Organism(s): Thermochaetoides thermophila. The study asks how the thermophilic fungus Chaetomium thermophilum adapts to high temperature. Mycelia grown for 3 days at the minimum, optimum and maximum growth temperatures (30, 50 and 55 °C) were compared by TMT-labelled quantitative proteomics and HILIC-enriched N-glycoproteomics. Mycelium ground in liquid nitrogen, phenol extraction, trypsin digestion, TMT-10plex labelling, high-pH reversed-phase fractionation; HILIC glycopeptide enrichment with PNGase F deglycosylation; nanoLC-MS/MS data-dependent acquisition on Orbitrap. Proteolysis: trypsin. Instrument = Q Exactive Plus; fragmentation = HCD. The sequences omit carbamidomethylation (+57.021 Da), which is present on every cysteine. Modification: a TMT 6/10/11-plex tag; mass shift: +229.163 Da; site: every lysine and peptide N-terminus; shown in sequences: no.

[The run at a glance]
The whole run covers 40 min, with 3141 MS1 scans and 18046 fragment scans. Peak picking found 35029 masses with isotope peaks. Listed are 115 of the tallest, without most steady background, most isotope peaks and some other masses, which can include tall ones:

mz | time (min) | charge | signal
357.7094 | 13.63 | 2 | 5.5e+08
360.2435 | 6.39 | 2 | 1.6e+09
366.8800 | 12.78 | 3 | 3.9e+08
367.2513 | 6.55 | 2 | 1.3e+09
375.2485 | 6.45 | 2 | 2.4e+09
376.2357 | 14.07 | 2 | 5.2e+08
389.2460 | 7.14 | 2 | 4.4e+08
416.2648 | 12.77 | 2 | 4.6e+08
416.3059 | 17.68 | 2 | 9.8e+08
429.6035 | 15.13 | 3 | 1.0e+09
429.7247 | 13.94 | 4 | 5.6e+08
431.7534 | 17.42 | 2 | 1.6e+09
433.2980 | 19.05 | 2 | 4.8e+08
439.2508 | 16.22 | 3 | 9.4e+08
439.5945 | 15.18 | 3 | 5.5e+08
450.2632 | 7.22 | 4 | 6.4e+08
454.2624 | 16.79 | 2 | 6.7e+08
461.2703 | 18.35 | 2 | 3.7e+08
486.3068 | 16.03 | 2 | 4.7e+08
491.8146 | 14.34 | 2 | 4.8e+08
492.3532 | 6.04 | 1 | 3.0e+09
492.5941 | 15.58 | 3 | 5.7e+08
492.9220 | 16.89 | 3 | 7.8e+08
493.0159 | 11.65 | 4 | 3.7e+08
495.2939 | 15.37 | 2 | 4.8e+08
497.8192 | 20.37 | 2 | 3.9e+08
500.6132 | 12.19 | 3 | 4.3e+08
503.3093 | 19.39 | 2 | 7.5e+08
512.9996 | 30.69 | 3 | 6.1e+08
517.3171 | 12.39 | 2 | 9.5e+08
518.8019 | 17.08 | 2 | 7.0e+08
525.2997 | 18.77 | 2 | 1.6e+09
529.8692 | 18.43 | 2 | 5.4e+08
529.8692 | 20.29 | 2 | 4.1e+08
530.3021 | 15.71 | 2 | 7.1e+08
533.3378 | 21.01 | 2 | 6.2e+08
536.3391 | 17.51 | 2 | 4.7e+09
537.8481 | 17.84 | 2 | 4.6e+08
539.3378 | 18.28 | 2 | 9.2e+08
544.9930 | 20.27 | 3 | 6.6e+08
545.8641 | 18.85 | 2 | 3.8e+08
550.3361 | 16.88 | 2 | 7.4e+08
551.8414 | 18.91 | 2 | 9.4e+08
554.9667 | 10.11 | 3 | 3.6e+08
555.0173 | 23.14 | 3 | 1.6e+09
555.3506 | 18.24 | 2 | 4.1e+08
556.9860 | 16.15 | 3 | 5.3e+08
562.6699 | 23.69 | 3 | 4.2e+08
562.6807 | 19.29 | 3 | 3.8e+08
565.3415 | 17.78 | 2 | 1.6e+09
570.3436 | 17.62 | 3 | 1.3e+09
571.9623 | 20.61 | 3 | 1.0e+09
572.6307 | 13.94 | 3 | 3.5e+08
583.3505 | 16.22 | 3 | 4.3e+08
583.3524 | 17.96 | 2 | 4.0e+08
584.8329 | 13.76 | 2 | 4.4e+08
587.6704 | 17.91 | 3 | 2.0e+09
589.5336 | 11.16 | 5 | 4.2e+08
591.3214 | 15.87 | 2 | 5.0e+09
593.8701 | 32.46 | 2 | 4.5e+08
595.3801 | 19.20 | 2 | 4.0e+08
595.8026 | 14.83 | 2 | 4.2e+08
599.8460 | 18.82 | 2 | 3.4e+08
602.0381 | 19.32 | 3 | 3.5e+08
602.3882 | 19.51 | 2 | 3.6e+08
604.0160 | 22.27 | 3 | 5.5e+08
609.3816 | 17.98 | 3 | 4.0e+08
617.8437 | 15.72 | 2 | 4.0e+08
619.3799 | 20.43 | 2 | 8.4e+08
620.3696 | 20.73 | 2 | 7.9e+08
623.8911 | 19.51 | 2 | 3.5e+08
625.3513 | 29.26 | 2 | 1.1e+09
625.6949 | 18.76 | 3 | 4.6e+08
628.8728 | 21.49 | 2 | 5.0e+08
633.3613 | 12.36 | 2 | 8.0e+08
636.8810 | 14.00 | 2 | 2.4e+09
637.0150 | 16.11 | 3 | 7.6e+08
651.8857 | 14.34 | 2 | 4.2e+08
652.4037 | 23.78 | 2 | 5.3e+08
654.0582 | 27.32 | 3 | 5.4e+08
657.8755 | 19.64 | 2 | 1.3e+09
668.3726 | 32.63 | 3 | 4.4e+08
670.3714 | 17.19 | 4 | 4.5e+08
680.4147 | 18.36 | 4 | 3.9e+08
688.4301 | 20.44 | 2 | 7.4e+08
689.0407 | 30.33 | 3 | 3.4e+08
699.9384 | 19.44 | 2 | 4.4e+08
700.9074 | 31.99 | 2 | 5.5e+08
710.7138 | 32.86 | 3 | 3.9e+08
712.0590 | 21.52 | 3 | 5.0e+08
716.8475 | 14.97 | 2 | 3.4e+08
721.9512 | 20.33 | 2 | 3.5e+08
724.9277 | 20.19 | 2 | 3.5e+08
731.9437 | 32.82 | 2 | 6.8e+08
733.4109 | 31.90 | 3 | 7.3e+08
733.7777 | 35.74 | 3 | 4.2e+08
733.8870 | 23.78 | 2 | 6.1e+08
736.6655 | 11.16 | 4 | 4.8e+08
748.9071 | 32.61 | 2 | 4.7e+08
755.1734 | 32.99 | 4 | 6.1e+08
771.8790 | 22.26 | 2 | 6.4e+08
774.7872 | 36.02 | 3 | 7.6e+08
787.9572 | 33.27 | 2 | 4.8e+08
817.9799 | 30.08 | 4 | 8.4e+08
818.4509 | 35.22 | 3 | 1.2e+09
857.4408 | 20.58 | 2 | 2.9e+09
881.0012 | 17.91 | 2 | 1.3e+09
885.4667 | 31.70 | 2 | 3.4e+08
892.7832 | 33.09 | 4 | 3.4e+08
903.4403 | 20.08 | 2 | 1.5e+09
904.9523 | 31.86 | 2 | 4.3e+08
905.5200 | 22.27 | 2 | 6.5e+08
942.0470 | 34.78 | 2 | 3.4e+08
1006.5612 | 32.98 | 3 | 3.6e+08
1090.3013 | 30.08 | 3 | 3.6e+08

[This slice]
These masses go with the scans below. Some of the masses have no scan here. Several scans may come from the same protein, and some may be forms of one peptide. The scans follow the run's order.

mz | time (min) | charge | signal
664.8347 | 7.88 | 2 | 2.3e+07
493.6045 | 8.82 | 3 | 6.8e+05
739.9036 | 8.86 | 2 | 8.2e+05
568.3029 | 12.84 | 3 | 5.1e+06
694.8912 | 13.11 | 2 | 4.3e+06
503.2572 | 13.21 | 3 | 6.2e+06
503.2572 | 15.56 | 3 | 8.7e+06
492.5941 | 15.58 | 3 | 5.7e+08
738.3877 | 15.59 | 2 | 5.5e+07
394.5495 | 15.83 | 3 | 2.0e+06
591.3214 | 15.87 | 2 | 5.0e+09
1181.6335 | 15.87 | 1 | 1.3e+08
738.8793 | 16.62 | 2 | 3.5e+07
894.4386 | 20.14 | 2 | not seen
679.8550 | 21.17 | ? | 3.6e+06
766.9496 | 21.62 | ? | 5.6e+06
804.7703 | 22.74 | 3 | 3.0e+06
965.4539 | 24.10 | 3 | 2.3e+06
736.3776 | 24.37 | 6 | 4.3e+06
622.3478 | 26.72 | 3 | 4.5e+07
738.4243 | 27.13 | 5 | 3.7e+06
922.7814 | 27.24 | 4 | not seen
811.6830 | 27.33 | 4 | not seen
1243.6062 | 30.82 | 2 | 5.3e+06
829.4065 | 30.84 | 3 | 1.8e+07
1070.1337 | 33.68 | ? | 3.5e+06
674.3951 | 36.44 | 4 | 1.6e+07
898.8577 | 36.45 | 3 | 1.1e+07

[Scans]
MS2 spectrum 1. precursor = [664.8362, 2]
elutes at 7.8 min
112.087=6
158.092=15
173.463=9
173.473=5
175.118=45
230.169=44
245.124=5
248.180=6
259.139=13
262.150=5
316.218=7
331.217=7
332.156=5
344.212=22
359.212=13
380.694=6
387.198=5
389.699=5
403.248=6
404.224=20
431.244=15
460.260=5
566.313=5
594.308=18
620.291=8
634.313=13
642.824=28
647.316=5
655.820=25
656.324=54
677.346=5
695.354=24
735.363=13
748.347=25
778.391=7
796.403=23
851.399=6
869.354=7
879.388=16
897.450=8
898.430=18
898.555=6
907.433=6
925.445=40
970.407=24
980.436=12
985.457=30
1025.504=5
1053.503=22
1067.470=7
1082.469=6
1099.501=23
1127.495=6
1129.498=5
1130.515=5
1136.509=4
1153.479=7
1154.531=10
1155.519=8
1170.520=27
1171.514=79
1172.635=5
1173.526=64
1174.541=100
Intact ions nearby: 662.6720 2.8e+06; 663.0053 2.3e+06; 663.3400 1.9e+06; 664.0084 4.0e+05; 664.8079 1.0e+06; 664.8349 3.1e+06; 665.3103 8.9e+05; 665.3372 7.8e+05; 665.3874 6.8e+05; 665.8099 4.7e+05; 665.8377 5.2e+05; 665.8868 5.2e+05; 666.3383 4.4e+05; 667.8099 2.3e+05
Candidates, best first: {"NSYTTEQTR": "confident, 99%"}
Annotation: imm. R-NH3 = 112.087, y1-NH3 = 158.092, y1 = 175.118, tag ion = 230.169, y2-NH3 = 259.139, a1 = 316.218, b1 = 344.212, y3-NH3 = 387.198, a2 = 403.248, y3 = 404.224, b2 = 431.244, a3 = 566.313, b3 = 594.308, y5 = 634.313, parent-NH3++ = 656.324, b4-H2O = 677.346, b4 = 695.354, y6 = 735.363, b5-H2O = 778.391, b5 = 796.403, a6 = 897.450, y7 = 898.430, b6-H2O = 907.433, b6 = 925.445, y8 = 985.457, a7 = 1025.504, b7 = 1053.503

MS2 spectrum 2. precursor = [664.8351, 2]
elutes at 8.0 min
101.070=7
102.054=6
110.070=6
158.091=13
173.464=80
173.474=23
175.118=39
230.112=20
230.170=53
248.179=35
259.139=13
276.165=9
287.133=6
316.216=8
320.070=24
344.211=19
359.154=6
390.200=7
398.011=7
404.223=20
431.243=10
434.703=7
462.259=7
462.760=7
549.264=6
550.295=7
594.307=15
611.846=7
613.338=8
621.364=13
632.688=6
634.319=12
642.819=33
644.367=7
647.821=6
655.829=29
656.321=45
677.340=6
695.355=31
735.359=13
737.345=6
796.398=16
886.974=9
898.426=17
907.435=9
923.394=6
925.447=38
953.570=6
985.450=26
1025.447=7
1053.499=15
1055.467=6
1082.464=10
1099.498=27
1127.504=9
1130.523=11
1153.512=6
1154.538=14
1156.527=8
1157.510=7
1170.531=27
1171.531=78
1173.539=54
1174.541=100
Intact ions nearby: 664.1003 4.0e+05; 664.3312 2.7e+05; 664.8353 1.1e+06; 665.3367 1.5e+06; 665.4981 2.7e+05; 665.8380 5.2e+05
Same precursor as scan 1 and at about the same time. The peaks in common include scan 1's b5, b6, b7, y1, y3, y6, y7 and y8.
Candidates, best first: {"NSYTTEQTR": "confident, 99%"}
Annotation: imm. Q = 101.070, imm. E = 102.054, y1-NH3 = 158.091, y1 = 175.118, tag ion = 230.170, y2-NH3 = 259.139, y2 = 276.165, a1 = 316.216, b1 = 344.211, int. TEQ = 359.154, y3 = 404.223, b2 = 431.243, b3 = 594.307, parent-H2O++ = 655.829, parent-NH3++ = 656.321, b4-H2O = 677.340, b4 = 695.355, y6 = 735.359, b5 = 796.398, y7 = 898.426, b6-H2O = 907.435, b6 = 925.447, y8 = 985.450, b7 = 1053.499, b8 = 1154.538

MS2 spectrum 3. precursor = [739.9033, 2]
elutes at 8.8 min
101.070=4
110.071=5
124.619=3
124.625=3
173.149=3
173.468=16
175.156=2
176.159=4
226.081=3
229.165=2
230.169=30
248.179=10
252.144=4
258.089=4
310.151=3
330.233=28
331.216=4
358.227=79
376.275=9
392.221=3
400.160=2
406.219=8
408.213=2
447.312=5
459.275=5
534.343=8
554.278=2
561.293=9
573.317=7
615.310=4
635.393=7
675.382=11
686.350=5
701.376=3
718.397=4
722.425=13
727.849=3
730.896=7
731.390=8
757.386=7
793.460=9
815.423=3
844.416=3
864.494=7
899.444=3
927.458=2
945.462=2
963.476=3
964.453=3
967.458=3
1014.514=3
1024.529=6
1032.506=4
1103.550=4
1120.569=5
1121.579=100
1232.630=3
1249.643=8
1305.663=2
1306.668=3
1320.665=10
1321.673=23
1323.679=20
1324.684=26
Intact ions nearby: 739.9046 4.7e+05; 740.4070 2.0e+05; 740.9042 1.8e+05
Candidates, best first: {"QPCAASTSAK": "confident, 99%"}
Annotation: imm. Q = 101.070, tag ion = 230.169, int. PC = 258.089, a1 = 330.233, b1 = 358.227, y1 = 376.275, y2 = 447.312, y3 = 534.343, y9++ = 561.293, b3 = 615.310, y4 = 635.393, b4 = 686.350, y5 = 722.425, parent-H2O++ = 730.896, parent-NH3++ = 731.390, b5 = 757.386, y6 = 793.460, b6 = 844.416, y7 = 864.494, b7-H2O = 927.458, b7 = 945.462, y8 = 1024.529, b8 = 1032.506, y9 = 1121.579

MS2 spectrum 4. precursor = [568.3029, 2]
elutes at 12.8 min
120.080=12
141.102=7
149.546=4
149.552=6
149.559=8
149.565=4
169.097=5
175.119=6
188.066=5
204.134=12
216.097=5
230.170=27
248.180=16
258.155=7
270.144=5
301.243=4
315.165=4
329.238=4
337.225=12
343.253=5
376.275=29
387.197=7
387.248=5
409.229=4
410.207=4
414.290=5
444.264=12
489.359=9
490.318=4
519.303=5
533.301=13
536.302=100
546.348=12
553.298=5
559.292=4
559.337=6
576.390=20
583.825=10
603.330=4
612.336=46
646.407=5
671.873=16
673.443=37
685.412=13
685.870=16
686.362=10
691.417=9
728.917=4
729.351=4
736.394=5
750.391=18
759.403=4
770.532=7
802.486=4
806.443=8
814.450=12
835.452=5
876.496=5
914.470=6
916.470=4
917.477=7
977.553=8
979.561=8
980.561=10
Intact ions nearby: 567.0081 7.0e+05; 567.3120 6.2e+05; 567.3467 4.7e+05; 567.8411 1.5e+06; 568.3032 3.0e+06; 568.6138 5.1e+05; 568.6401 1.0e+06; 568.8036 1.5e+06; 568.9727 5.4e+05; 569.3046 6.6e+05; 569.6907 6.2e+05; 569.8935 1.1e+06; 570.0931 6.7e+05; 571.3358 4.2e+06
Candidates, best first: {"LAVGDEM(ox)R": "likely, 70%"}
Annotation: y1 = 175.119, tag ion = 230.170, y2-CH4SO = 258.155, b1 = 343.253, y3-CH4SO = 387.197, b2 = 414.290, parent-CH4SO++ = 536.302, parent-H2O++ = 559.292, b5 = 685.412, y7-CH4SO = 729.351, b6 = 814.450

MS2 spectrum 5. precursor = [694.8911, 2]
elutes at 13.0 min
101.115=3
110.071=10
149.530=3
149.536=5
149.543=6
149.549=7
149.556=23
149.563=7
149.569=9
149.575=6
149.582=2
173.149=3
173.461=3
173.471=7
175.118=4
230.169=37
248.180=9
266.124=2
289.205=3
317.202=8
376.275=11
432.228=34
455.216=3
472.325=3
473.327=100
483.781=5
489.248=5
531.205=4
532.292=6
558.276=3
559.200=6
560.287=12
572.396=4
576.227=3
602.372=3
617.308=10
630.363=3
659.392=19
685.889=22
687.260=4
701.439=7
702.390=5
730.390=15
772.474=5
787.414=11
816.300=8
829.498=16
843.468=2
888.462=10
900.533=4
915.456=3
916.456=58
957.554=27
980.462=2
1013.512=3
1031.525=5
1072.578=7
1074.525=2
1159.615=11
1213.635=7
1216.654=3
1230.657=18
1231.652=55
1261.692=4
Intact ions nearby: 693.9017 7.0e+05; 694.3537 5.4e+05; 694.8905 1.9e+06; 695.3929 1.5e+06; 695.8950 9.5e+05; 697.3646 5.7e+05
Candidates, best first: {"SDGAGLGEPK": "confident, 99%"}
Annotation: tag ion = 230.169, a1 = 289.205, b1 = 317.202, y1 = 376.275, b2 = 432.228, y2 = 473.327, b3 = 489.248, a4 = 532.292, b4 = 560.287, y3 = 602.372, b5 = 617.308, y4 = 659.392, parent-H2O++ = 685.889, b6 = 730.390, y5 = 772.474, b7 = 787.414, y6 = 829.498, a8 = 888.462, y7 = 900.533, b8 = 916.456, y8 = 957.554, b9 = 1013.512, y9 = 1072.578

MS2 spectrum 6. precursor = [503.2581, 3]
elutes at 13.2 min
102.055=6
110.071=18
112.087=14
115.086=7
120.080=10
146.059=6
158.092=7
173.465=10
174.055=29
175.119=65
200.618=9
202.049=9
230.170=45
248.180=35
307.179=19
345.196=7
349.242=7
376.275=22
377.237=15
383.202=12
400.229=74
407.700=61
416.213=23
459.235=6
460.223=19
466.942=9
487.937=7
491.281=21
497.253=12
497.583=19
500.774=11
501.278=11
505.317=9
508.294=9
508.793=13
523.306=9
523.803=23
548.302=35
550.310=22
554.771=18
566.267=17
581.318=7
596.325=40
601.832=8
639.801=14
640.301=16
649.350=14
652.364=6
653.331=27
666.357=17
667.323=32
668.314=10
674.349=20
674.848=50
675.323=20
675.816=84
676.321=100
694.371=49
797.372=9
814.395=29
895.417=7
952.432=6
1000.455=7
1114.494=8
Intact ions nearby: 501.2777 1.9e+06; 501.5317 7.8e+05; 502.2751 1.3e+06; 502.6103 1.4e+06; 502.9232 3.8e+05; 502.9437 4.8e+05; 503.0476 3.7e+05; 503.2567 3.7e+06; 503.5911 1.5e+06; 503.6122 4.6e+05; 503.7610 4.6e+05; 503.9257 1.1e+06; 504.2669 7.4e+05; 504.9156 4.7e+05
Candidates, best first: {"FNGEW(diox)GRPQR": "probable, 90%"}
Annotation: imm. E = 102.055, imm. R-NH3 = 112.087, imm. F = 120.080, y1-NH3 = 158.092, y1 = 175.119, y3++ = 200.618, tag ion = 230.170, y5++ = 307.179, a1 = 349.242, b1 = 377.237, y3-NH3 = 383.202, y3 = 400.229, y6-NH3++ = 407.700, y6++ = 416.213, b2 = 491.281, parent-H2O+++ = 497.253, parent-NH3+++ = 497.583, b3 = 548.302, b7++ = 554.771, y9++ = 566.267, y5-NH3 = 596.325, b9++ = 667.323, y6-NH3 = 814.395, b5 = 895.417, b6 = 952.432, y8-NH3 = 1000.455, y9-NH3 = 1114.494

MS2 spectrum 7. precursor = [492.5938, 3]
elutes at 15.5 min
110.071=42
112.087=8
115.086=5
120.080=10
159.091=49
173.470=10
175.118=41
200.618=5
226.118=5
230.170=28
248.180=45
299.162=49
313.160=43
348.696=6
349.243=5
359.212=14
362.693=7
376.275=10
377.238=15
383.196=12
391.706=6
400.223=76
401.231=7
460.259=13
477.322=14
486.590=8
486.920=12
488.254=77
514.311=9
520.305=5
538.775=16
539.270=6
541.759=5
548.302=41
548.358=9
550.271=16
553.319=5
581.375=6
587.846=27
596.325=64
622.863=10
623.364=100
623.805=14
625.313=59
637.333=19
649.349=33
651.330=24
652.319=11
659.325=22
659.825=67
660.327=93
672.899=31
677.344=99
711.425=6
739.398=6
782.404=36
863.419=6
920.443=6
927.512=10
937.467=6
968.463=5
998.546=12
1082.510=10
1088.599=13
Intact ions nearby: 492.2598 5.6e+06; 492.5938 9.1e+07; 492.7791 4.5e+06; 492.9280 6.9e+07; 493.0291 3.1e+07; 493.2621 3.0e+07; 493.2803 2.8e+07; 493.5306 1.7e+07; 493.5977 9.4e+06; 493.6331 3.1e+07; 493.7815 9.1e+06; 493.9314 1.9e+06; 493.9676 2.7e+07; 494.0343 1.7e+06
Compared with scan 6, the neutral mass is about 31.99 Da lighter. The peaks in common include scan 6's b1, b3, y1 and y3++. Shifted by that mass, divided by the ion's charge: that scan's b5 to 863.419, b6 to 920.443, b7++ to 538.775, b9++ to 651.330, y9++ to 550.271.
Candidates, best first: {"FNGEWGRPQR": "confident, 99%"}
Annotation: imm. R-NH3 = 112.087, imm. F = 120.080, imm. W = 159.091, y1 = 175.118, y3++ = 200.618, int. PQ = 226.118, tag ion = 230.170, a1 = 349.243, b1 = 377.238, y6-NH3++ = 391.706, parent-H2O+++ = 486.590, parent-NH3+++ = 486.920, a3 = 520.305, b7++ = 538.775, y9-NH3++ = 541.759, b3 = 548.302, y9++ = 550.271, y5-NH3 = 596.325, a4 = 649.349, b9++ = 651.330, b4 = 677.344, y6-NH3 = 782.404, b5 = 863.419, b6 = 920.443, y8-NH3 = 968.463, y9-NH3 = 1082.510

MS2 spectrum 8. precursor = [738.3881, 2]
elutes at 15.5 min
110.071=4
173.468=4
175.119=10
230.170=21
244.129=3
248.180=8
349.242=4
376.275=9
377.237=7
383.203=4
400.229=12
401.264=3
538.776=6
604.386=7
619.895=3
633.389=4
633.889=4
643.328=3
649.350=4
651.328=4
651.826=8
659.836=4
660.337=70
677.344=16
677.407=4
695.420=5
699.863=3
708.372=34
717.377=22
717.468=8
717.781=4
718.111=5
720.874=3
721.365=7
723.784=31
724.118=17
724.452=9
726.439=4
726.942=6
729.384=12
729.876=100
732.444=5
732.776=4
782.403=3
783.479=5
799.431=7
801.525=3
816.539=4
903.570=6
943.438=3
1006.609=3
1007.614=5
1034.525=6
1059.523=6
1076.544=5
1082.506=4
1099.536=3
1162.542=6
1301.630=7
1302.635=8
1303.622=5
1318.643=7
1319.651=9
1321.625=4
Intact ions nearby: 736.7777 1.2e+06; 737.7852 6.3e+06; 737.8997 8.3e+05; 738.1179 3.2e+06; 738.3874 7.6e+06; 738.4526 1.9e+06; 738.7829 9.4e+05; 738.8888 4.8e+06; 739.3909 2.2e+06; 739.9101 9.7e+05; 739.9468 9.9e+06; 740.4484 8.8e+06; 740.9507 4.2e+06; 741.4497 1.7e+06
Same neutral mass as scan 7, at another charge and at about the same time. Shared peaks include that scan's b1, b4, b7++, b9++ and y1.
Candidates, best first: {"FNGEWGRPQR": "probable, 90%"}
Annotation: y1 = 175.119, tag ion = 230.170, a1 = 349.242, b1 = 377.237, y3-NH3 = 383.203, y3 = 400.229, b7++ = 538.776, a4 = 649.350, b9++ = 651.328, b4 = 677.344, parent-H2O++ = 729.384, parent-NH3++ = 729.876, y6-NH3 = 782.403, y6 = 799.431, b7-NH3 = 1059.523, b7 = 1076.544, y9-NH3 = 1082.506, y9 = 1099.536

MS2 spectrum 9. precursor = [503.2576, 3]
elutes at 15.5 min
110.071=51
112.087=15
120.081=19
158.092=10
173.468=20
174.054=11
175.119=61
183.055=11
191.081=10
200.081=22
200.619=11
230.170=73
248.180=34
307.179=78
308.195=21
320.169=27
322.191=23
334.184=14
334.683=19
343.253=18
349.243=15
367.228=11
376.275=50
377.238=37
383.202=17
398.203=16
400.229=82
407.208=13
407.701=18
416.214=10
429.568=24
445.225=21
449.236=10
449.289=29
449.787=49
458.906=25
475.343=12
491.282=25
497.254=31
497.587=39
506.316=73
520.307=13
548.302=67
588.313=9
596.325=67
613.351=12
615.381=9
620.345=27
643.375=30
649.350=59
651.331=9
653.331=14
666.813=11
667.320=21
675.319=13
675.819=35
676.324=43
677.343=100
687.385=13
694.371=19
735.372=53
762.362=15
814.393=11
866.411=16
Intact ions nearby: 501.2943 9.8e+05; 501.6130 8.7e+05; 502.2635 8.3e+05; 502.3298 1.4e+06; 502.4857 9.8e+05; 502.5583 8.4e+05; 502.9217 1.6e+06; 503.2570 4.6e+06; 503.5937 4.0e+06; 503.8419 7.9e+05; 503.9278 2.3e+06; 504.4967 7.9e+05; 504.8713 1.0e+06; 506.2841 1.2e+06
Same precursor as scan 6, but 2 min later. Recurring here: that scan's b2, b3, b9++, y1, y3, y3++, y5++ and y6++.
Candidates, best first: {"FNGEW(diox)GRPQR": "probable, 90%"}
Annotation: imm. R-NH3 = 112.087, imm. F = 120.081, y1-NH3 = 158.092, y1 = 175.119, y3++ = 200.619, tag ion = 230.170, y5++ = 307.179, a1 = 349.243, b1 = 377.238, y3-NH3 = 383.202, y3 = 400.229, y6-NH3++ = 407.701, y6++ = 416.214, b2 = 491.282, parent-H2O+++ = 497.254, parent-H2O+++ isotope = 497.587, a3 = 520.307, b3 = 548.302, y5-NH3 = 596.325, y5 = 613.351, a4 = 649.350, b9++ = 667.320, b4 = 677.343, y6-NH3 = 814.393

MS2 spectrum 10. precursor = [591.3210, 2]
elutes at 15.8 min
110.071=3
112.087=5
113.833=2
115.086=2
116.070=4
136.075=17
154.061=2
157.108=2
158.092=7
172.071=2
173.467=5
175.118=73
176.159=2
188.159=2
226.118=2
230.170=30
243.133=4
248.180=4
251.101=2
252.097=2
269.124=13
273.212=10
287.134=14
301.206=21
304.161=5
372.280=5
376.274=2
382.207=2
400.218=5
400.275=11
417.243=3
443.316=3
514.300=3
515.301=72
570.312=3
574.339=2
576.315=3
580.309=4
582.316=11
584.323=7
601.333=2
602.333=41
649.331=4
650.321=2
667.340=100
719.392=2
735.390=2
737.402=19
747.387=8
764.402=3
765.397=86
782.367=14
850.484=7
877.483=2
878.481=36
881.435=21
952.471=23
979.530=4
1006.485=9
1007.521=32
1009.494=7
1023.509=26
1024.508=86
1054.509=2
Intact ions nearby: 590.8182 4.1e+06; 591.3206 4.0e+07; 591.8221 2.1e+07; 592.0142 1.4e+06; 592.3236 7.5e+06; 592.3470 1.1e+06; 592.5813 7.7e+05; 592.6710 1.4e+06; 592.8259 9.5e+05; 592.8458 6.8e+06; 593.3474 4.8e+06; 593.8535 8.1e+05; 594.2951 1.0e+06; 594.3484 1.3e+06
Candidates, best first: {"AVDSYIER": "confident, 99%"}
Annotation: imm. R-NH3 = 112.087, imm. Y = 136.075, y1-H2O = 157.108, y1-NH3 = 158.092, y1 = 175.118, tag ion = 230.170, int. IE = 243.133, int. SY = 251.101, a1 = 273.212, y2-NH3 = 287.134, b1 = 301.206, y2 = 304.161, a2 = 372.280, y3-NH3 = 400.218, b2 = 400.275, y3 = 417.243, b3 = 515.301, a4 = 574.339, y4 = 580.309, parent-H2O++ = 582.316, b4-H2O = 584.323, b4 = 602.333, y5-H2O = 649.331, y5 = 667.340, a5 = 737.402, b5-H2O = 747.387, b5 = 765.397, y6 = 782.367, a6 = 850.484, b6 = 878.481, y7 = 881.435, a7 = 979.530, b7 = 1007.521

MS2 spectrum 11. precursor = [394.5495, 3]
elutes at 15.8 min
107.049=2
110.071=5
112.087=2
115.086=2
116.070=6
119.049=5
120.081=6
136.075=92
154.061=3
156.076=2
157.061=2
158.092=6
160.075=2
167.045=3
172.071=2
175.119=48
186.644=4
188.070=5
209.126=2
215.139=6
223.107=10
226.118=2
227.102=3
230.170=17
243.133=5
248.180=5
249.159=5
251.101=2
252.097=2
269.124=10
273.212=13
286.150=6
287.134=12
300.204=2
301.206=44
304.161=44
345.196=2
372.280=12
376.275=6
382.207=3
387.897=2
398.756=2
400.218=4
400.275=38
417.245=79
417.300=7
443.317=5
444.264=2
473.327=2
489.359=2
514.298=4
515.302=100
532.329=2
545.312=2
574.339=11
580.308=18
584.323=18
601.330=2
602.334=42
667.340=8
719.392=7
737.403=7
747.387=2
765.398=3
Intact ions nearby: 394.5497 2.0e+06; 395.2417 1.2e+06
The same neutral mass as scan 10, at another charge and at about the same time. Shared peaks include scan 10's b3, b4, b5, y1, y2, y3, y4 and y5.
Candidates, best first: {"AVDSYIER": "confident, 99%"}
Annotation: imm. R-NH3 = 112.087, imm. Y = 136.075, y1-NH3 = 158.092, y1 = 175.119, y3++ = 209.126, int. IE-CO = 215.139, int. SY-CO = 223.107, tag ion = 230.170, int. IE = 243.133, int. SY = 251.101, a1 = 273.212, y2-H2O = 286.150, y2-NH3 = 287.134, b1 = 301.206, y2 = 304.161, a2 = 372.280, y3-NH3 = 400.218, b2 = 400.275, y3 = 417.245, b3 = 515.302, a4 = 574.339, y4 = 580.308, b4-H2O = 584.323, b4 = 602.334, y5 = 667.340, a5 = 737.403, b5-H2O = 747.387, b5 = 765.398

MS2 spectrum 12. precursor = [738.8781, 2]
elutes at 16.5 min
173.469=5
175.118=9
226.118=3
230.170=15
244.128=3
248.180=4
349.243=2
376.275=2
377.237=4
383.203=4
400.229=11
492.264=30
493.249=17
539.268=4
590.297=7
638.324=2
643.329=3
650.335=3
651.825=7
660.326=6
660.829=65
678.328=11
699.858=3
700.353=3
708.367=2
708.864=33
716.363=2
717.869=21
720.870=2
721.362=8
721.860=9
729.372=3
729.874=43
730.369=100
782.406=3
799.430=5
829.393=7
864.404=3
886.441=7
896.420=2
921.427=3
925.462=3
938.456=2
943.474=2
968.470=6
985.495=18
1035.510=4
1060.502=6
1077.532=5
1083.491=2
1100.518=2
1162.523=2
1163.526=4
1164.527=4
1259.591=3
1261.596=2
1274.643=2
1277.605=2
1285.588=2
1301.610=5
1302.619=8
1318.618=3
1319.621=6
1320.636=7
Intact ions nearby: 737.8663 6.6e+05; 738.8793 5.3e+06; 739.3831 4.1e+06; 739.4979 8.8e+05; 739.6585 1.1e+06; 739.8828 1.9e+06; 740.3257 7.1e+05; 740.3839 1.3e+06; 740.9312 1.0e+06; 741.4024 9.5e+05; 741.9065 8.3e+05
Against scan 8, this peptide measures about 0.98 Da heavier. Shared peaks include scan 8's b1, y1, y3 and y6. Moved by the same mass, divided by the ion's charge: that scan's b4 to 678.328, b7 to 1077.532, b7++ to 539.268, b9++ to 651.825, y9 to 1100.518.
Candidates, best first: {"FN(deam)GEWGRPQR": "confident, 99%"}
Annotation: y1 = 175.118, int. PQ = 226.118, tag ion = 230.170, a1 = 349.243, b1 = 377.237, y3-NH3 = 383.203, y3 = 400.229, b2 = 492.264, y8++ = 493.249, b7++ = 539.268, a4 = 650.335, b9++ = 651.825, b4 = 678.328, parent-H2O++ = 729.874, parent-NH3++ = 730.369, y6-NH3 = 782.406, y6 = 799.430, b5 = 864.404, b6 = 921.427, y8-NH3 = 968.470, y8 = 985.495, b7-NH3 = 1060.502, b7 = 1077.532, y9-NH3 = 1083.491, y9 = 1100.518

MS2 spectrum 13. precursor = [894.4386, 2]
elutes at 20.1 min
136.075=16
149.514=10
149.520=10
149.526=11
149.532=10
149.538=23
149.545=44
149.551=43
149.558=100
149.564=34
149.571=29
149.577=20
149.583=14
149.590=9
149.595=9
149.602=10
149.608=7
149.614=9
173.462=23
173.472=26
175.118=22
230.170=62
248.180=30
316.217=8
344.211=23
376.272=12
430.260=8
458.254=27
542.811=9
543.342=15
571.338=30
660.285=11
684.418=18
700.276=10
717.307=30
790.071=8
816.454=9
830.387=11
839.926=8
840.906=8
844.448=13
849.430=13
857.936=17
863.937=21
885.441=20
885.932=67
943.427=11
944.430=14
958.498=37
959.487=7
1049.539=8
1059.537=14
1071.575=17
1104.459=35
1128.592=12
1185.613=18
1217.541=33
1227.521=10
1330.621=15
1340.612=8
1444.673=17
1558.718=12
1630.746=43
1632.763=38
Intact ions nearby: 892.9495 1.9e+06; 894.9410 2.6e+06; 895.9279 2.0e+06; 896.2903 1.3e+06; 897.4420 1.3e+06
Candidates, best first: {"NNLLCNIGGPNGCR": "probable, 90%"}
Annotation: y1 = 175.118, tag ion = 230.170, a1 = 316.217, b1 = 344.211, a2 = 430.260, b2 = 458.254, a3 = 543.342, b3 = 571.338, y6 = 660.285, b4 = 684.418, y7-NH3 = 700.276, y7 = 717.307, a5 = 816.454, y8 = 830.387, b5 = 844.448, parent-H2O++ = 885.441, parent-NH3++ = 885.932, y9 = 944.430, b6 = 958.498, b7 = 1071.575, y10 = 1104.459, b8 = 1128.592, b9 = 1185.613, y11 = 1217.541, y12 = 1330.621, y13 = 1444.673

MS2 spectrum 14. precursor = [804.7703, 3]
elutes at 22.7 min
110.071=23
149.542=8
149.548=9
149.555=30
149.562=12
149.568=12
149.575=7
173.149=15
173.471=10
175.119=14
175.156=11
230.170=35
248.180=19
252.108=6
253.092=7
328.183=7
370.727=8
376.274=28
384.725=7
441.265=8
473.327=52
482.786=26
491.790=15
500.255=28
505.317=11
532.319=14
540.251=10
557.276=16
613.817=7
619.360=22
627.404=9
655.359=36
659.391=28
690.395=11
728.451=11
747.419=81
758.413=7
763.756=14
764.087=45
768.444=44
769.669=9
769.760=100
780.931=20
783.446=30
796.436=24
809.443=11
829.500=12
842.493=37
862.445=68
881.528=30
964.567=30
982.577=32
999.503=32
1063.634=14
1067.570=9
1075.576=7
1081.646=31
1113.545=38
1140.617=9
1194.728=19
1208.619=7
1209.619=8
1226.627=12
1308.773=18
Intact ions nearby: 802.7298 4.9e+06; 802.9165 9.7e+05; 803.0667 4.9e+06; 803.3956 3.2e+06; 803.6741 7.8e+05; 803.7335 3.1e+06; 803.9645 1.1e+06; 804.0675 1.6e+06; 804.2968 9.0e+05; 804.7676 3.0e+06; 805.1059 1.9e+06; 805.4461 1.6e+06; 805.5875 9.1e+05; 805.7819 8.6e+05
Relative to scan 5, this peptide measures about 1023.52 Da heavier. Shared peaks include scan 5's y1, y2, y4 and y6.
Candidates, best first: {"LQGVTNPSGGLSDGAGLGEPK": "probable, 90%"}
Annotation: tag ion = 230.170, y1 = 376.274, y2 = 473.327, b4 = 627.404, y4 = 659.391, b5 = 728.451, y6 = 829.500, b6 = 842.493, b10 = 1140.617

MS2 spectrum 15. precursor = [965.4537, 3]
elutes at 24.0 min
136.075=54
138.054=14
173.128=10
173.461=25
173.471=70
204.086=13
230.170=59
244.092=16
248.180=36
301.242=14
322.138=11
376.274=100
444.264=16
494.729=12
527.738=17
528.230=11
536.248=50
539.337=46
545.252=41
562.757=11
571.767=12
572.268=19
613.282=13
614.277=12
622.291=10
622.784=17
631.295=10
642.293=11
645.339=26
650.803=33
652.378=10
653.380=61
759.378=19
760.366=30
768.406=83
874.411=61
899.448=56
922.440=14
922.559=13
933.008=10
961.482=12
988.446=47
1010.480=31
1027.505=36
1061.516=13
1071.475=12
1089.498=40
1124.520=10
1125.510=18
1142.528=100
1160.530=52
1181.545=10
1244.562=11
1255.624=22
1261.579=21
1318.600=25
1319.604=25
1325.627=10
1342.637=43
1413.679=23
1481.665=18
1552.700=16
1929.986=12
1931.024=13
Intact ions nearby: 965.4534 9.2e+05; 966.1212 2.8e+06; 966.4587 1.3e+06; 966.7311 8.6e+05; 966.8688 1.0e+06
Candidates, best first: {"VDSNN(deam)NNTATGYASLDQMDNYK": "possible, 50%", "VDSNNN(deam)NTATGYASLDQMDNYK": "possible, 45%"}
These differ only in where the modification sits.
Annotation under the best match: imm. Y = 136.075, tag ion = 230.170, int. DQ = 244.092, a1 = 301.242, int. TGY = 322.138, y1 = 376.274, b2 = 444.264, y2 = 539.337, y7-H2O++ = 562.757, y7++ = 571.767, b4 = 645.339, y3 = 653.380, b5 = 760.366, y4 = 768.406, b6 = 874.411, y5 = 899.448, b7 = 988.446, y6-NH3 = 1010.480, y6 = 1027.505, b8-H2O = 1071.475, b8 = 1089.498, y7-H2O = 1124.520, y18++ = 1125.510, y7 = 1142.528, b9 = 1160.530, b10-NH3 = 1244.562, y8 = 1255.624, b10 = 1261.579, b11 = 1318.600, b11 isotope = 1319.604, y9-NH3 = 1325.627, y9 = 1342.637, y10 = 1413.679, b12 = 1481.665, b13 = 1552.700

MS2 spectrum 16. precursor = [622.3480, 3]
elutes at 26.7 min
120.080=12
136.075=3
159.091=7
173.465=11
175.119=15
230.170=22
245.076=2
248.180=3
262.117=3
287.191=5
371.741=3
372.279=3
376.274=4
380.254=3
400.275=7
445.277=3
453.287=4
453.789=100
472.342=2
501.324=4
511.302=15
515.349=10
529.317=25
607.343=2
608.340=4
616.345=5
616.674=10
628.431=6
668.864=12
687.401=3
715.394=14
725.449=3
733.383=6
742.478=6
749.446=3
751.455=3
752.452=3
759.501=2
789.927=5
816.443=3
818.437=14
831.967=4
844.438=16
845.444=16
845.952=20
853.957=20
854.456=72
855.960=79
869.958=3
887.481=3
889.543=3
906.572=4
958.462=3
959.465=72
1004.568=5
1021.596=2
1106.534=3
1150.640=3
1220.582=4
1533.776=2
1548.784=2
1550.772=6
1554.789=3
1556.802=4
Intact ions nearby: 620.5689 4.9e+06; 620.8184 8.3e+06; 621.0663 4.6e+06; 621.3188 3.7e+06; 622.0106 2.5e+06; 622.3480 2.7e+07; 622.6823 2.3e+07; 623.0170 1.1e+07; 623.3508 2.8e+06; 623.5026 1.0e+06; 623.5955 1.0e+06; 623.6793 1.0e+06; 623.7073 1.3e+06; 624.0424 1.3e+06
Candidates, best first: {"GLEWEDFNLKR": "confident, 99%"}
Annotation: imm. F = 120.080, imm. W = 159.091, y1 = 175.119, tag ion = 230.170, int. ED = 245.076, int. FN = 262.117, b1 = 287.191, y4-NH3++ = 371.741, a2 = 372.279, y4++ = 380.254, b2 = 400.275, y5-NH3++ = 445.277, y5++ = 453.789, a3 = 501.324, y6++ = 511.302, y2-NH3 = 515.349, b3 = 529.317, parent-H2O+++ = 616.345, parent-NH3+++ = 616.674, y3-NH3 = 628.431, y8++ = 668.864, a4 = 687.401, b4 = 715.394, y9++ = 733.383, y4-NH3 = 742.478, y4 = 759.501, y10++ = 789.927, a5 = 816.443, b5 = 844.438, b5 isotope = 845.444, y5-NH3 = 889.543, y5 = 906.572, b6 = 959.465, y6-NH3 = 1004.568, y6 = 1021.596, b7 = 1106.534, y7 = 1150.640, b8 = 1220.582

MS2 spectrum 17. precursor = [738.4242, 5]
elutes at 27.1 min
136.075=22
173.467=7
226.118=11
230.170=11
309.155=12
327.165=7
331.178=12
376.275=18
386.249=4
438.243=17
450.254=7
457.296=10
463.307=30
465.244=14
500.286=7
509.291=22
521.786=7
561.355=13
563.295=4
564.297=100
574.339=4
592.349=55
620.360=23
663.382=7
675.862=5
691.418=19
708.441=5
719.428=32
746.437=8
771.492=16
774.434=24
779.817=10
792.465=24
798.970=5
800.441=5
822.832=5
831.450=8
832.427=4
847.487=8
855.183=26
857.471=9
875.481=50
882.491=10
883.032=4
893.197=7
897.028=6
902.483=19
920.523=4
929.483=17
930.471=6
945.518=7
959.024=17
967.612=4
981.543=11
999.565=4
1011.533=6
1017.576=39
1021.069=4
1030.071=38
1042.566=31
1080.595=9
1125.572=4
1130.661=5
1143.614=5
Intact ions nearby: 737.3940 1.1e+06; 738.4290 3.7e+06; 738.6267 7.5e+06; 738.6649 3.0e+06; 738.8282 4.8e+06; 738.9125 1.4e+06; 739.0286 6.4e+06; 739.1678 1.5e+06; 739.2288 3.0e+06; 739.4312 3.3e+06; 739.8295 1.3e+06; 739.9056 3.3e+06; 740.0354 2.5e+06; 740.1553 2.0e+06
Candidates, best first: {"NLYVYENPETIPRPISTFKPVPIGQK": "confident, 99%"}
Annotation: imm. Y = 136.075, tag ion = 230.170, y1 = 376.275, y5++ = 386.249, b2 = 457.296, y3 = 561.355, b3 = 620.360, y15+++ = 708.441, b4 = 719.428, y5 = 771.492, y17+++ = 779.817, y18+++ = 822.832, y19+++ = 855.183, b5 = 882.491, y20+++ = 893.197, y7 = 967.612, b6 = 1011.533, b7 = 1125.572

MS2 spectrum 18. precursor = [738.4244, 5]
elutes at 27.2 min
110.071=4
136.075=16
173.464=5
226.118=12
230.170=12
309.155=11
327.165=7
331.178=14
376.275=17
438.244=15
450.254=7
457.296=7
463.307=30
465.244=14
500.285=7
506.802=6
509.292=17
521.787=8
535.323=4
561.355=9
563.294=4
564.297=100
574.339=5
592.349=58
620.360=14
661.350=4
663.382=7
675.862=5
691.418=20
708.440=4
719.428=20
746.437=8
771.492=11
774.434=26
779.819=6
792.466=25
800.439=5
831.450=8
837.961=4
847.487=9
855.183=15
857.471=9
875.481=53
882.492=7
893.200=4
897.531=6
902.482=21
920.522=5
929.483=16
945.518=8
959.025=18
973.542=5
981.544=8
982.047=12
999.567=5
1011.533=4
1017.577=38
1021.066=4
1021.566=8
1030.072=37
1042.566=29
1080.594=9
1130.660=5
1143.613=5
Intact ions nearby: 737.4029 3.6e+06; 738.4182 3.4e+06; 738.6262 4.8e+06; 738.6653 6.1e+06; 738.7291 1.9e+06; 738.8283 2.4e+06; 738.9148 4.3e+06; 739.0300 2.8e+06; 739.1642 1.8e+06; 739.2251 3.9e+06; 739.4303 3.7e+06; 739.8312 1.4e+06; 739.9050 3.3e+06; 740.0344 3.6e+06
The same precursor as scan 17 and at about the same time. Recurring here: scan 17's b6, y1, y3, y5, y15+++, y17+++, y19+++ and y20+++.
Candidates, best first: {"NLYVYENPETIPRPISTFKPVPIGQK": "probable, 90%"}
Annotation: imm. Y = 136.075, tag ion = 230.170, y1 = 376.275, b2 = 457.296, y3 = 561.355, b3 = 620.360, y15+++ = 708.440, b4 = 719.428, y5 = 771.492, y17+++ = 779.819, y19+++ = 855.183, b5 = 882.492, y20+++ = 893.200, b6 = 1011.533

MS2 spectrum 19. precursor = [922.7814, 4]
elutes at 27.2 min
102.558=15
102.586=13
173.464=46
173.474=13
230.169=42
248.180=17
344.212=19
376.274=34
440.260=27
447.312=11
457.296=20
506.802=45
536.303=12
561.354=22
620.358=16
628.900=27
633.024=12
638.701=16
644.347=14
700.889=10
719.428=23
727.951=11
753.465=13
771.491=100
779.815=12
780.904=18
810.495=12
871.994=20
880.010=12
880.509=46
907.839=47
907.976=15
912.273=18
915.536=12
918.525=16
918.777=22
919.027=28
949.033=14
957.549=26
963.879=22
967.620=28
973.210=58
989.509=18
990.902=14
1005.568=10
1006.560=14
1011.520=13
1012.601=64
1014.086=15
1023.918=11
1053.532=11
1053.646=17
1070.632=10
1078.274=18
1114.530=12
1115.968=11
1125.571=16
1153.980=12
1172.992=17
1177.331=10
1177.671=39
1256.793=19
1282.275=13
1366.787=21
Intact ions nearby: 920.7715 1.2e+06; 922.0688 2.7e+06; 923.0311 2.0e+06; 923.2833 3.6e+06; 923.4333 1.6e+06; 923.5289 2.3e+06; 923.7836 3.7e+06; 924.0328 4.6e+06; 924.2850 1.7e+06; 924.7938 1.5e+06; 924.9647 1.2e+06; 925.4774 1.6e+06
The same neutral mass as scan 18, at another charge and at about the same time. The peaks in common include scan 18's b2, b3, b4, y1, y3, y5 and y17+++.
Candidates, best first: {"NLYVYENPETIPRPISTFKPVPIGQK": "probable, 90%"}
Annotation: tag ion = 230.169, b1 = 344.212, y1 = 376.274, b2 = 457.296, y3 = 561.354, b3 = 620.358, b4 = 719.428, y9-NH3++ = 727.951, y5 = 771.491, y17+++ = 779.815, b19+++ = 907.839, parent-NH3++++ = 918.525, parent-NH3++++ isotope = 918.777, parent-NH3++++ 2nd isotope = 919.027, y7 = 967.620, b21+++ = 973.210, b22+++ = 1005.568, y15-NH3++ = 1053.646, b7 = 1125.571, y19++ = 1282.275

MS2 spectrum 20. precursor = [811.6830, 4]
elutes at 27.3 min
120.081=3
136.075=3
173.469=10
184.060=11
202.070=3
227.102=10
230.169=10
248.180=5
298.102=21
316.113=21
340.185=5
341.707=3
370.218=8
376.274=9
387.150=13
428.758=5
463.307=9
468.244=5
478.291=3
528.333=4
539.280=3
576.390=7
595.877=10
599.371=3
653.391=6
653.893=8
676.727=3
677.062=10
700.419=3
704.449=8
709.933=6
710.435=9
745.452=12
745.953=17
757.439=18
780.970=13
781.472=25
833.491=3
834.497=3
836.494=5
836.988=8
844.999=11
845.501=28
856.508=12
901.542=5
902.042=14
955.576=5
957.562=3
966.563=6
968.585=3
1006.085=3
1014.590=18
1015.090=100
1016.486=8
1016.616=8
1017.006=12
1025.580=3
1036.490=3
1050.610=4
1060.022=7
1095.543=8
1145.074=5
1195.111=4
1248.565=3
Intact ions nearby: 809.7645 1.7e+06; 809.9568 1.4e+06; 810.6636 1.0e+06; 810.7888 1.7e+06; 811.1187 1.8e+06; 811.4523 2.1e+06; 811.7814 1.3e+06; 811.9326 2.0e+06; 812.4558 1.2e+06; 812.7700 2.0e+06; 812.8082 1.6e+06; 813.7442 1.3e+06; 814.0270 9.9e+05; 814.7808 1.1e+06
Candidates, best first: unassigned

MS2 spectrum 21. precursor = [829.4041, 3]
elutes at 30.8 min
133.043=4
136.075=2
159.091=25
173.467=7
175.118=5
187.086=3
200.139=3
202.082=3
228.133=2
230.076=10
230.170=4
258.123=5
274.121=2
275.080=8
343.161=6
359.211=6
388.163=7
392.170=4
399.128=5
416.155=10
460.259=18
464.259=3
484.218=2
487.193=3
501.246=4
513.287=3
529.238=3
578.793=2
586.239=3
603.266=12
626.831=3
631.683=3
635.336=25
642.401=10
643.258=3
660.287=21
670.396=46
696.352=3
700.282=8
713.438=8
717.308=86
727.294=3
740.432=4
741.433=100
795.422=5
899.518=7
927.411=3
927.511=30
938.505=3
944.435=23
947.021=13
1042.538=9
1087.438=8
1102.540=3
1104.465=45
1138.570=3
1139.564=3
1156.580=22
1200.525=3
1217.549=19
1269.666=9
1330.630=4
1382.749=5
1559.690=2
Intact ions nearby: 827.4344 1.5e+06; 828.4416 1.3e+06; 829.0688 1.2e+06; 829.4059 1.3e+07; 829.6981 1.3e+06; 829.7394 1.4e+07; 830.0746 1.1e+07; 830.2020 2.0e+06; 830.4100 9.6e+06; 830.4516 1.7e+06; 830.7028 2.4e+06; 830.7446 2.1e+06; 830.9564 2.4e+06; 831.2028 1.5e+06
Against scan 13, the neutral mass is about 698.33 Da heavier. Recurring here: that scan's y1, y6, y7, y9, y10, y11 and y12. Moved by the same mass: that scan's b1 to 1042.538 (b7 here), b2 to 1156.580 (b8 here), b3 to 1269.666 (b9 here), b4 to 1382.749 (b10 here).
Candidates, best first: {"ETPIAWN(deam)NLLCNIGGPNGCR": "probable, 95%", "ETPIAWNN(deam)LLCNIGGPNGCR": "unlikely, 5%"}
These differ only in where the modification sits.
Annotation under the best match: imm. C(cam) = 133.043, imm. W = 159.091, y1 = 175.118, int. NL-CO = 200.139, int. N(deam)N-CO = 202.082, int. NL = 228.133, int. N(deam)N = 230.076, tag ion = 230.170, int. AW = 258.123, int. LC = 274.121, int. CN = 275.080, int. N(deam)NL = 343.161, b1 = 359.211, int. LCN = 388.163, y3 = 392.170, int. WN(deam)N = 416.155, b2 = 460.259, int. AWN(deam)N = 487.193, int. NLLC = 501.246, int. WN(deam)NL = 529.238, y5-NH3 = 586.239, y5 = 603.266, a4 = 642.401, y6-NH3 = 643.258, y6 = 660.287, b4 = 670.396, y7-NH3 = 700.282, a5 = 713.438, y7 = 717.308, b5 = 741.433, a6 = 899.518, y9-NH3 = 927.411, b6 = 927.511, y9 = 944.435, b7 = 1042.538, y10-NH3 = 1087.438, y10 = 1104.465, b8-H2O = 1138.570, b8-NH3 = 1139.564, b8 = 1156.580, y11-NH3 = 1200.525, y11 = 1217.549, b9 = 1269.666, y12 = 1330.630, b10 = 1382.749, y14 = 1559.690

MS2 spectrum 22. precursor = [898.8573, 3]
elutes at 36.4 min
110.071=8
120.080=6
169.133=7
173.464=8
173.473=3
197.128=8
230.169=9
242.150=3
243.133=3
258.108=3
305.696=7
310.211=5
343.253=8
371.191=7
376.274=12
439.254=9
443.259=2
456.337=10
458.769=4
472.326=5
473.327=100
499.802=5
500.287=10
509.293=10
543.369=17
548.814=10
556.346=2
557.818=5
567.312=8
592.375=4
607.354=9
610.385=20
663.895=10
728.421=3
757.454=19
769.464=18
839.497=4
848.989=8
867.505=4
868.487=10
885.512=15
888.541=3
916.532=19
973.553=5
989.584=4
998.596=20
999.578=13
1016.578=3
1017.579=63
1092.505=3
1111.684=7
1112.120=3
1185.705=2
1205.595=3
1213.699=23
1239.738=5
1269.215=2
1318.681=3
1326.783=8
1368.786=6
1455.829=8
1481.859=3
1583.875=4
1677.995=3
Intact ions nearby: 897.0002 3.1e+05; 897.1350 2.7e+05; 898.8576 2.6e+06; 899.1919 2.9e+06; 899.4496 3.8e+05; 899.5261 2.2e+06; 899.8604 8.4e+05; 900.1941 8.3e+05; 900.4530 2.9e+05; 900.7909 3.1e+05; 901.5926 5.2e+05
Candidates, best first: {"LLSPEFTPVIEQLLQFHPK": "confident, 99%"}
Annotation: imm. H = 110.071, imm. F = 120.080, int. PV-CO = 169.133, int. PV = 197.128, tag ion = 230.169, int. QL = 242.150, int. IE = 243.133, int. EQ = 258.108, y3++ = 305.696, int. PVI = 310.211, b1 = 343.253, int. IEQ = 371.191, y1 = 376.274, int. PVIE = 439.254, y5++ = 443.259, b2 = 456.337, y2 = 473.327, y6++ = 499.802, b3 = 543.369, y7++ = 556.346, int. PVIEQ = 567.312, y3-H2O = 592.375, y3 = 610.385, y4 = 757.454, b5 = 769.464, y12++ = 839.497, y5-NH3 = 868.487, y5 = 885.512, a6 = 888.541, b6 = 916.532, a7 = 989.584, y6 = 998.596, b7 = 1017.579, y7 = 1111.684, a9 = 1185.705, b9 = 1213.699, y8 = 1239.738, b10 = 1326.783, y9 = 1368.786, b11 = 1455.829, y10 = 1481.859, b12 = 1583.875, y12 = 1677.995

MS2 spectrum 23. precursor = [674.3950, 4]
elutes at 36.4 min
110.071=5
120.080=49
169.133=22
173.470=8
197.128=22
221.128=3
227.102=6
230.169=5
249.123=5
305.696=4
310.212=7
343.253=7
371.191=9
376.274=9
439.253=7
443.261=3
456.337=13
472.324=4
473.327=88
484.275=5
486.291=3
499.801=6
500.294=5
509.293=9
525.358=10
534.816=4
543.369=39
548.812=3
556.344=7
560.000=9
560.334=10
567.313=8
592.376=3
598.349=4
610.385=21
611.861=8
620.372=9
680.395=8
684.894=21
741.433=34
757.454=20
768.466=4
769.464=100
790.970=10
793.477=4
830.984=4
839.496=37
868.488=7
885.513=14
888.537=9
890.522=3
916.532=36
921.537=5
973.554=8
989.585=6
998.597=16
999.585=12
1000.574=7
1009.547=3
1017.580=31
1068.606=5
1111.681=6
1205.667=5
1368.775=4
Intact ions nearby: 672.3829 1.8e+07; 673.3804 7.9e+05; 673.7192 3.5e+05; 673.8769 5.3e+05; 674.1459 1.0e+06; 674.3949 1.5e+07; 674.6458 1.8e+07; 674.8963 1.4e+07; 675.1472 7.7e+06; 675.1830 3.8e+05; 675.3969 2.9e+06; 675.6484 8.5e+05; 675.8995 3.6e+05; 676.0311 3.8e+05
Same neutral mass as scan 22, at another charge and at about the same time. The peaks in common include that scan's y5, y5++, y6, y6++, y7, y7++, y9 and y12++.
Candidates, best first: {"LLSPEFTPVIEQLLQFHPK": "confident, 99%"}
Annotation: imm. H = 110.071, imm. F = 120.080, int. PV-CO = 169.133, int. PV = 197.128, int. FT-CO = 221.128, int. PE = 227.102, tag ion = 230.169, int. FT = 249.123, y3++ = 305.696, int. PVI = 310.212, b1 = 343.253, int. IEQ = 371.191, y1 = 376.274, int. PVIE = 439.253, y5++ = 443.261, b2 = 456.337, y2 = 473.327, int. IEQL = 484.275, y6++ = 499.801, b3-H2O = 525.358, b3 = 543.369, y7++ = 556.344, y12+++ = 560.000, y12+++ isotope = 560.334, int. PVIEQ = 567.313, y3-H2O = 592.376, y3 = 610.385, y8-NH3++ = 611.861, y8++ = 620.372, int. PVIEQL = 680.395, y9++ = 684.894, y10++ = 741.433, y4 = 757.454, b5 = 769.464, y11++ = 790.970, y12-NH3++ = 830.984, y12++ = 839.496, y5-NH3 = 868.488, y5 = 885.513, a6 = 888.537, b6 = 916.532, a7 = 989.585, y6 = 998.597, b7 = 1017.580, y7 = 1111.681, y9 = 1368.775

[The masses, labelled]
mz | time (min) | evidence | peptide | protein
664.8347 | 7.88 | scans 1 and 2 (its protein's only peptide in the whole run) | NSYTTEQTR | MARVEL domain-containing protein (G0SG78) (rests on one peptide)
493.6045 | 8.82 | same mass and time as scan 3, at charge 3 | QPCAASTSAK | Eliminates the production of nonsense-containing-like protein (G0SE91)
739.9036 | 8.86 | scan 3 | QPCAASTSAK | Eliminates the production of nonsense-containing-like protein (G0SE91)
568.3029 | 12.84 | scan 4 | LAVGDEM(ox)R (uncertain) | Eliminates the production of nonsense-containing-like protein (G0SE91), if the peptide is right
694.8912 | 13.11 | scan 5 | SDGAGLGEPK | Glucoamylase (G0RZA2)
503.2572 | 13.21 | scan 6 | FNGEW(diox)GRPQR | Glucoamylase (G0RZA2)
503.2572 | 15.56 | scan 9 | FNGEW(diox)GRPQR | Glucoamylase (G0RZA2)
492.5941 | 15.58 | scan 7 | FNGEWGRPQR | Glucoamylase (G0RZA2)
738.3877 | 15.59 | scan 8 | FNGEWGRPQR | Glucoamylase (G0RZA2)
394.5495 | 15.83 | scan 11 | AVDSYIER | Glucoamylase (G0RZA2)
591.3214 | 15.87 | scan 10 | AVDSYIER | Glucoamylase (G0RZA2)
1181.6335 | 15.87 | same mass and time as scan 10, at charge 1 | AVDSYIER | Glucoamylase (G0RZA2)
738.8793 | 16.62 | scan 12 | FN(deam)GEWGRPQR | Glucoamylase (G0RZA2)
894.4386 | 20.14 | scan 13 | NNLLCNIGGPNGCR | Glucoamylase (G0RZA2)
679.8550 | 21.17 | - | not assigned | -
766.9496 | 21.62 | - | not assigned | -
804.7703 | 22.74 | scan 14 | LQGVTNPSGGLSDGAGLGEPK | Glucoamylase (G0RZA2)
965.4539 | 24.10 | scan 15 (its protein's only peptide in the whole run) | VDSNN(deam)NNTATGYASLDQMDNYK (site uncertain) | MARVEL domain-containing protein (G0SG78) (rests on one peptide)
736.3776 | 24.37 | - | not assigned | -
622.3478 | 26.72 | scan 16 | GLEWEDFNLKR | ATP-dependent RNA helicase DHH1 (G0S2S5)
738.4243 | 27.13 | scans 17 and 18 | NLYVYENPETIPRPISTFKPVPIGQK | ATP-dependent RNA helicase DHH1 (G0S2S5)
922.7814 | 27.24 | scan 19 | NLYVYENPETIPRPISTFKPVPIGQK | ATP-dependent RNA helicase DHH1 (G0S2S5)
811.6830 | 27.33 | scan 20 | not assigned | -
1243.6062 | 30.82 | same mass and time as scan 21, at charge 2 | ETPIAWN(deam)NLLCNIGGPNGCR (site uncertain) | Glucoamylase (G0RZA2)
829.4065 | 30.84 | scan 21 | ETPIAWN(deam)NLLCNIGGPNGCR (site uncertain) | Glucoamylase (G0RZA2)
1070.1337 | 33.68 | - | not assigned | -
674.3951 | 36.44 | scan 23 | LLSPEFTPVIEQLLQFHPK | ATP-dependent RNA helicase DHH1 (G0S2S5)
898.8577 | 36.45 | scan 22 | LLSPEFTPVIEQLLQFHPK | ATP-dependent RNA helicase DHH1 (G0S2S5)

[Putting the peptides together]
- Scans 1, 2 and 15: 2 peptides of MARVEL domain-containing protein (CTHT_0065350, G0SG78, Chaetomium thermophilum). These scans cover residues 240-270 of its 313 residues.
- Scans 5, 6, 7, 8, 9, 10, 11, 12, 13, 14 and 21: 6 peptides of Glucoamylase (CTHT_0002240, G0RZA2, Chaetomium thermophilum). These scans cover residues 67-94, 155-175 and 183-192 of its 667 residues.
- Scans 16, 17, 18, 19, 22 and 23: 3 peptides of ATP-dependent RNA helicase DHH1 (CTHT_0018310, G0S2S5, Chaetomium thermophilum). These scans cover residues 41-51, 196-214 and 412-437 of its 554 residues.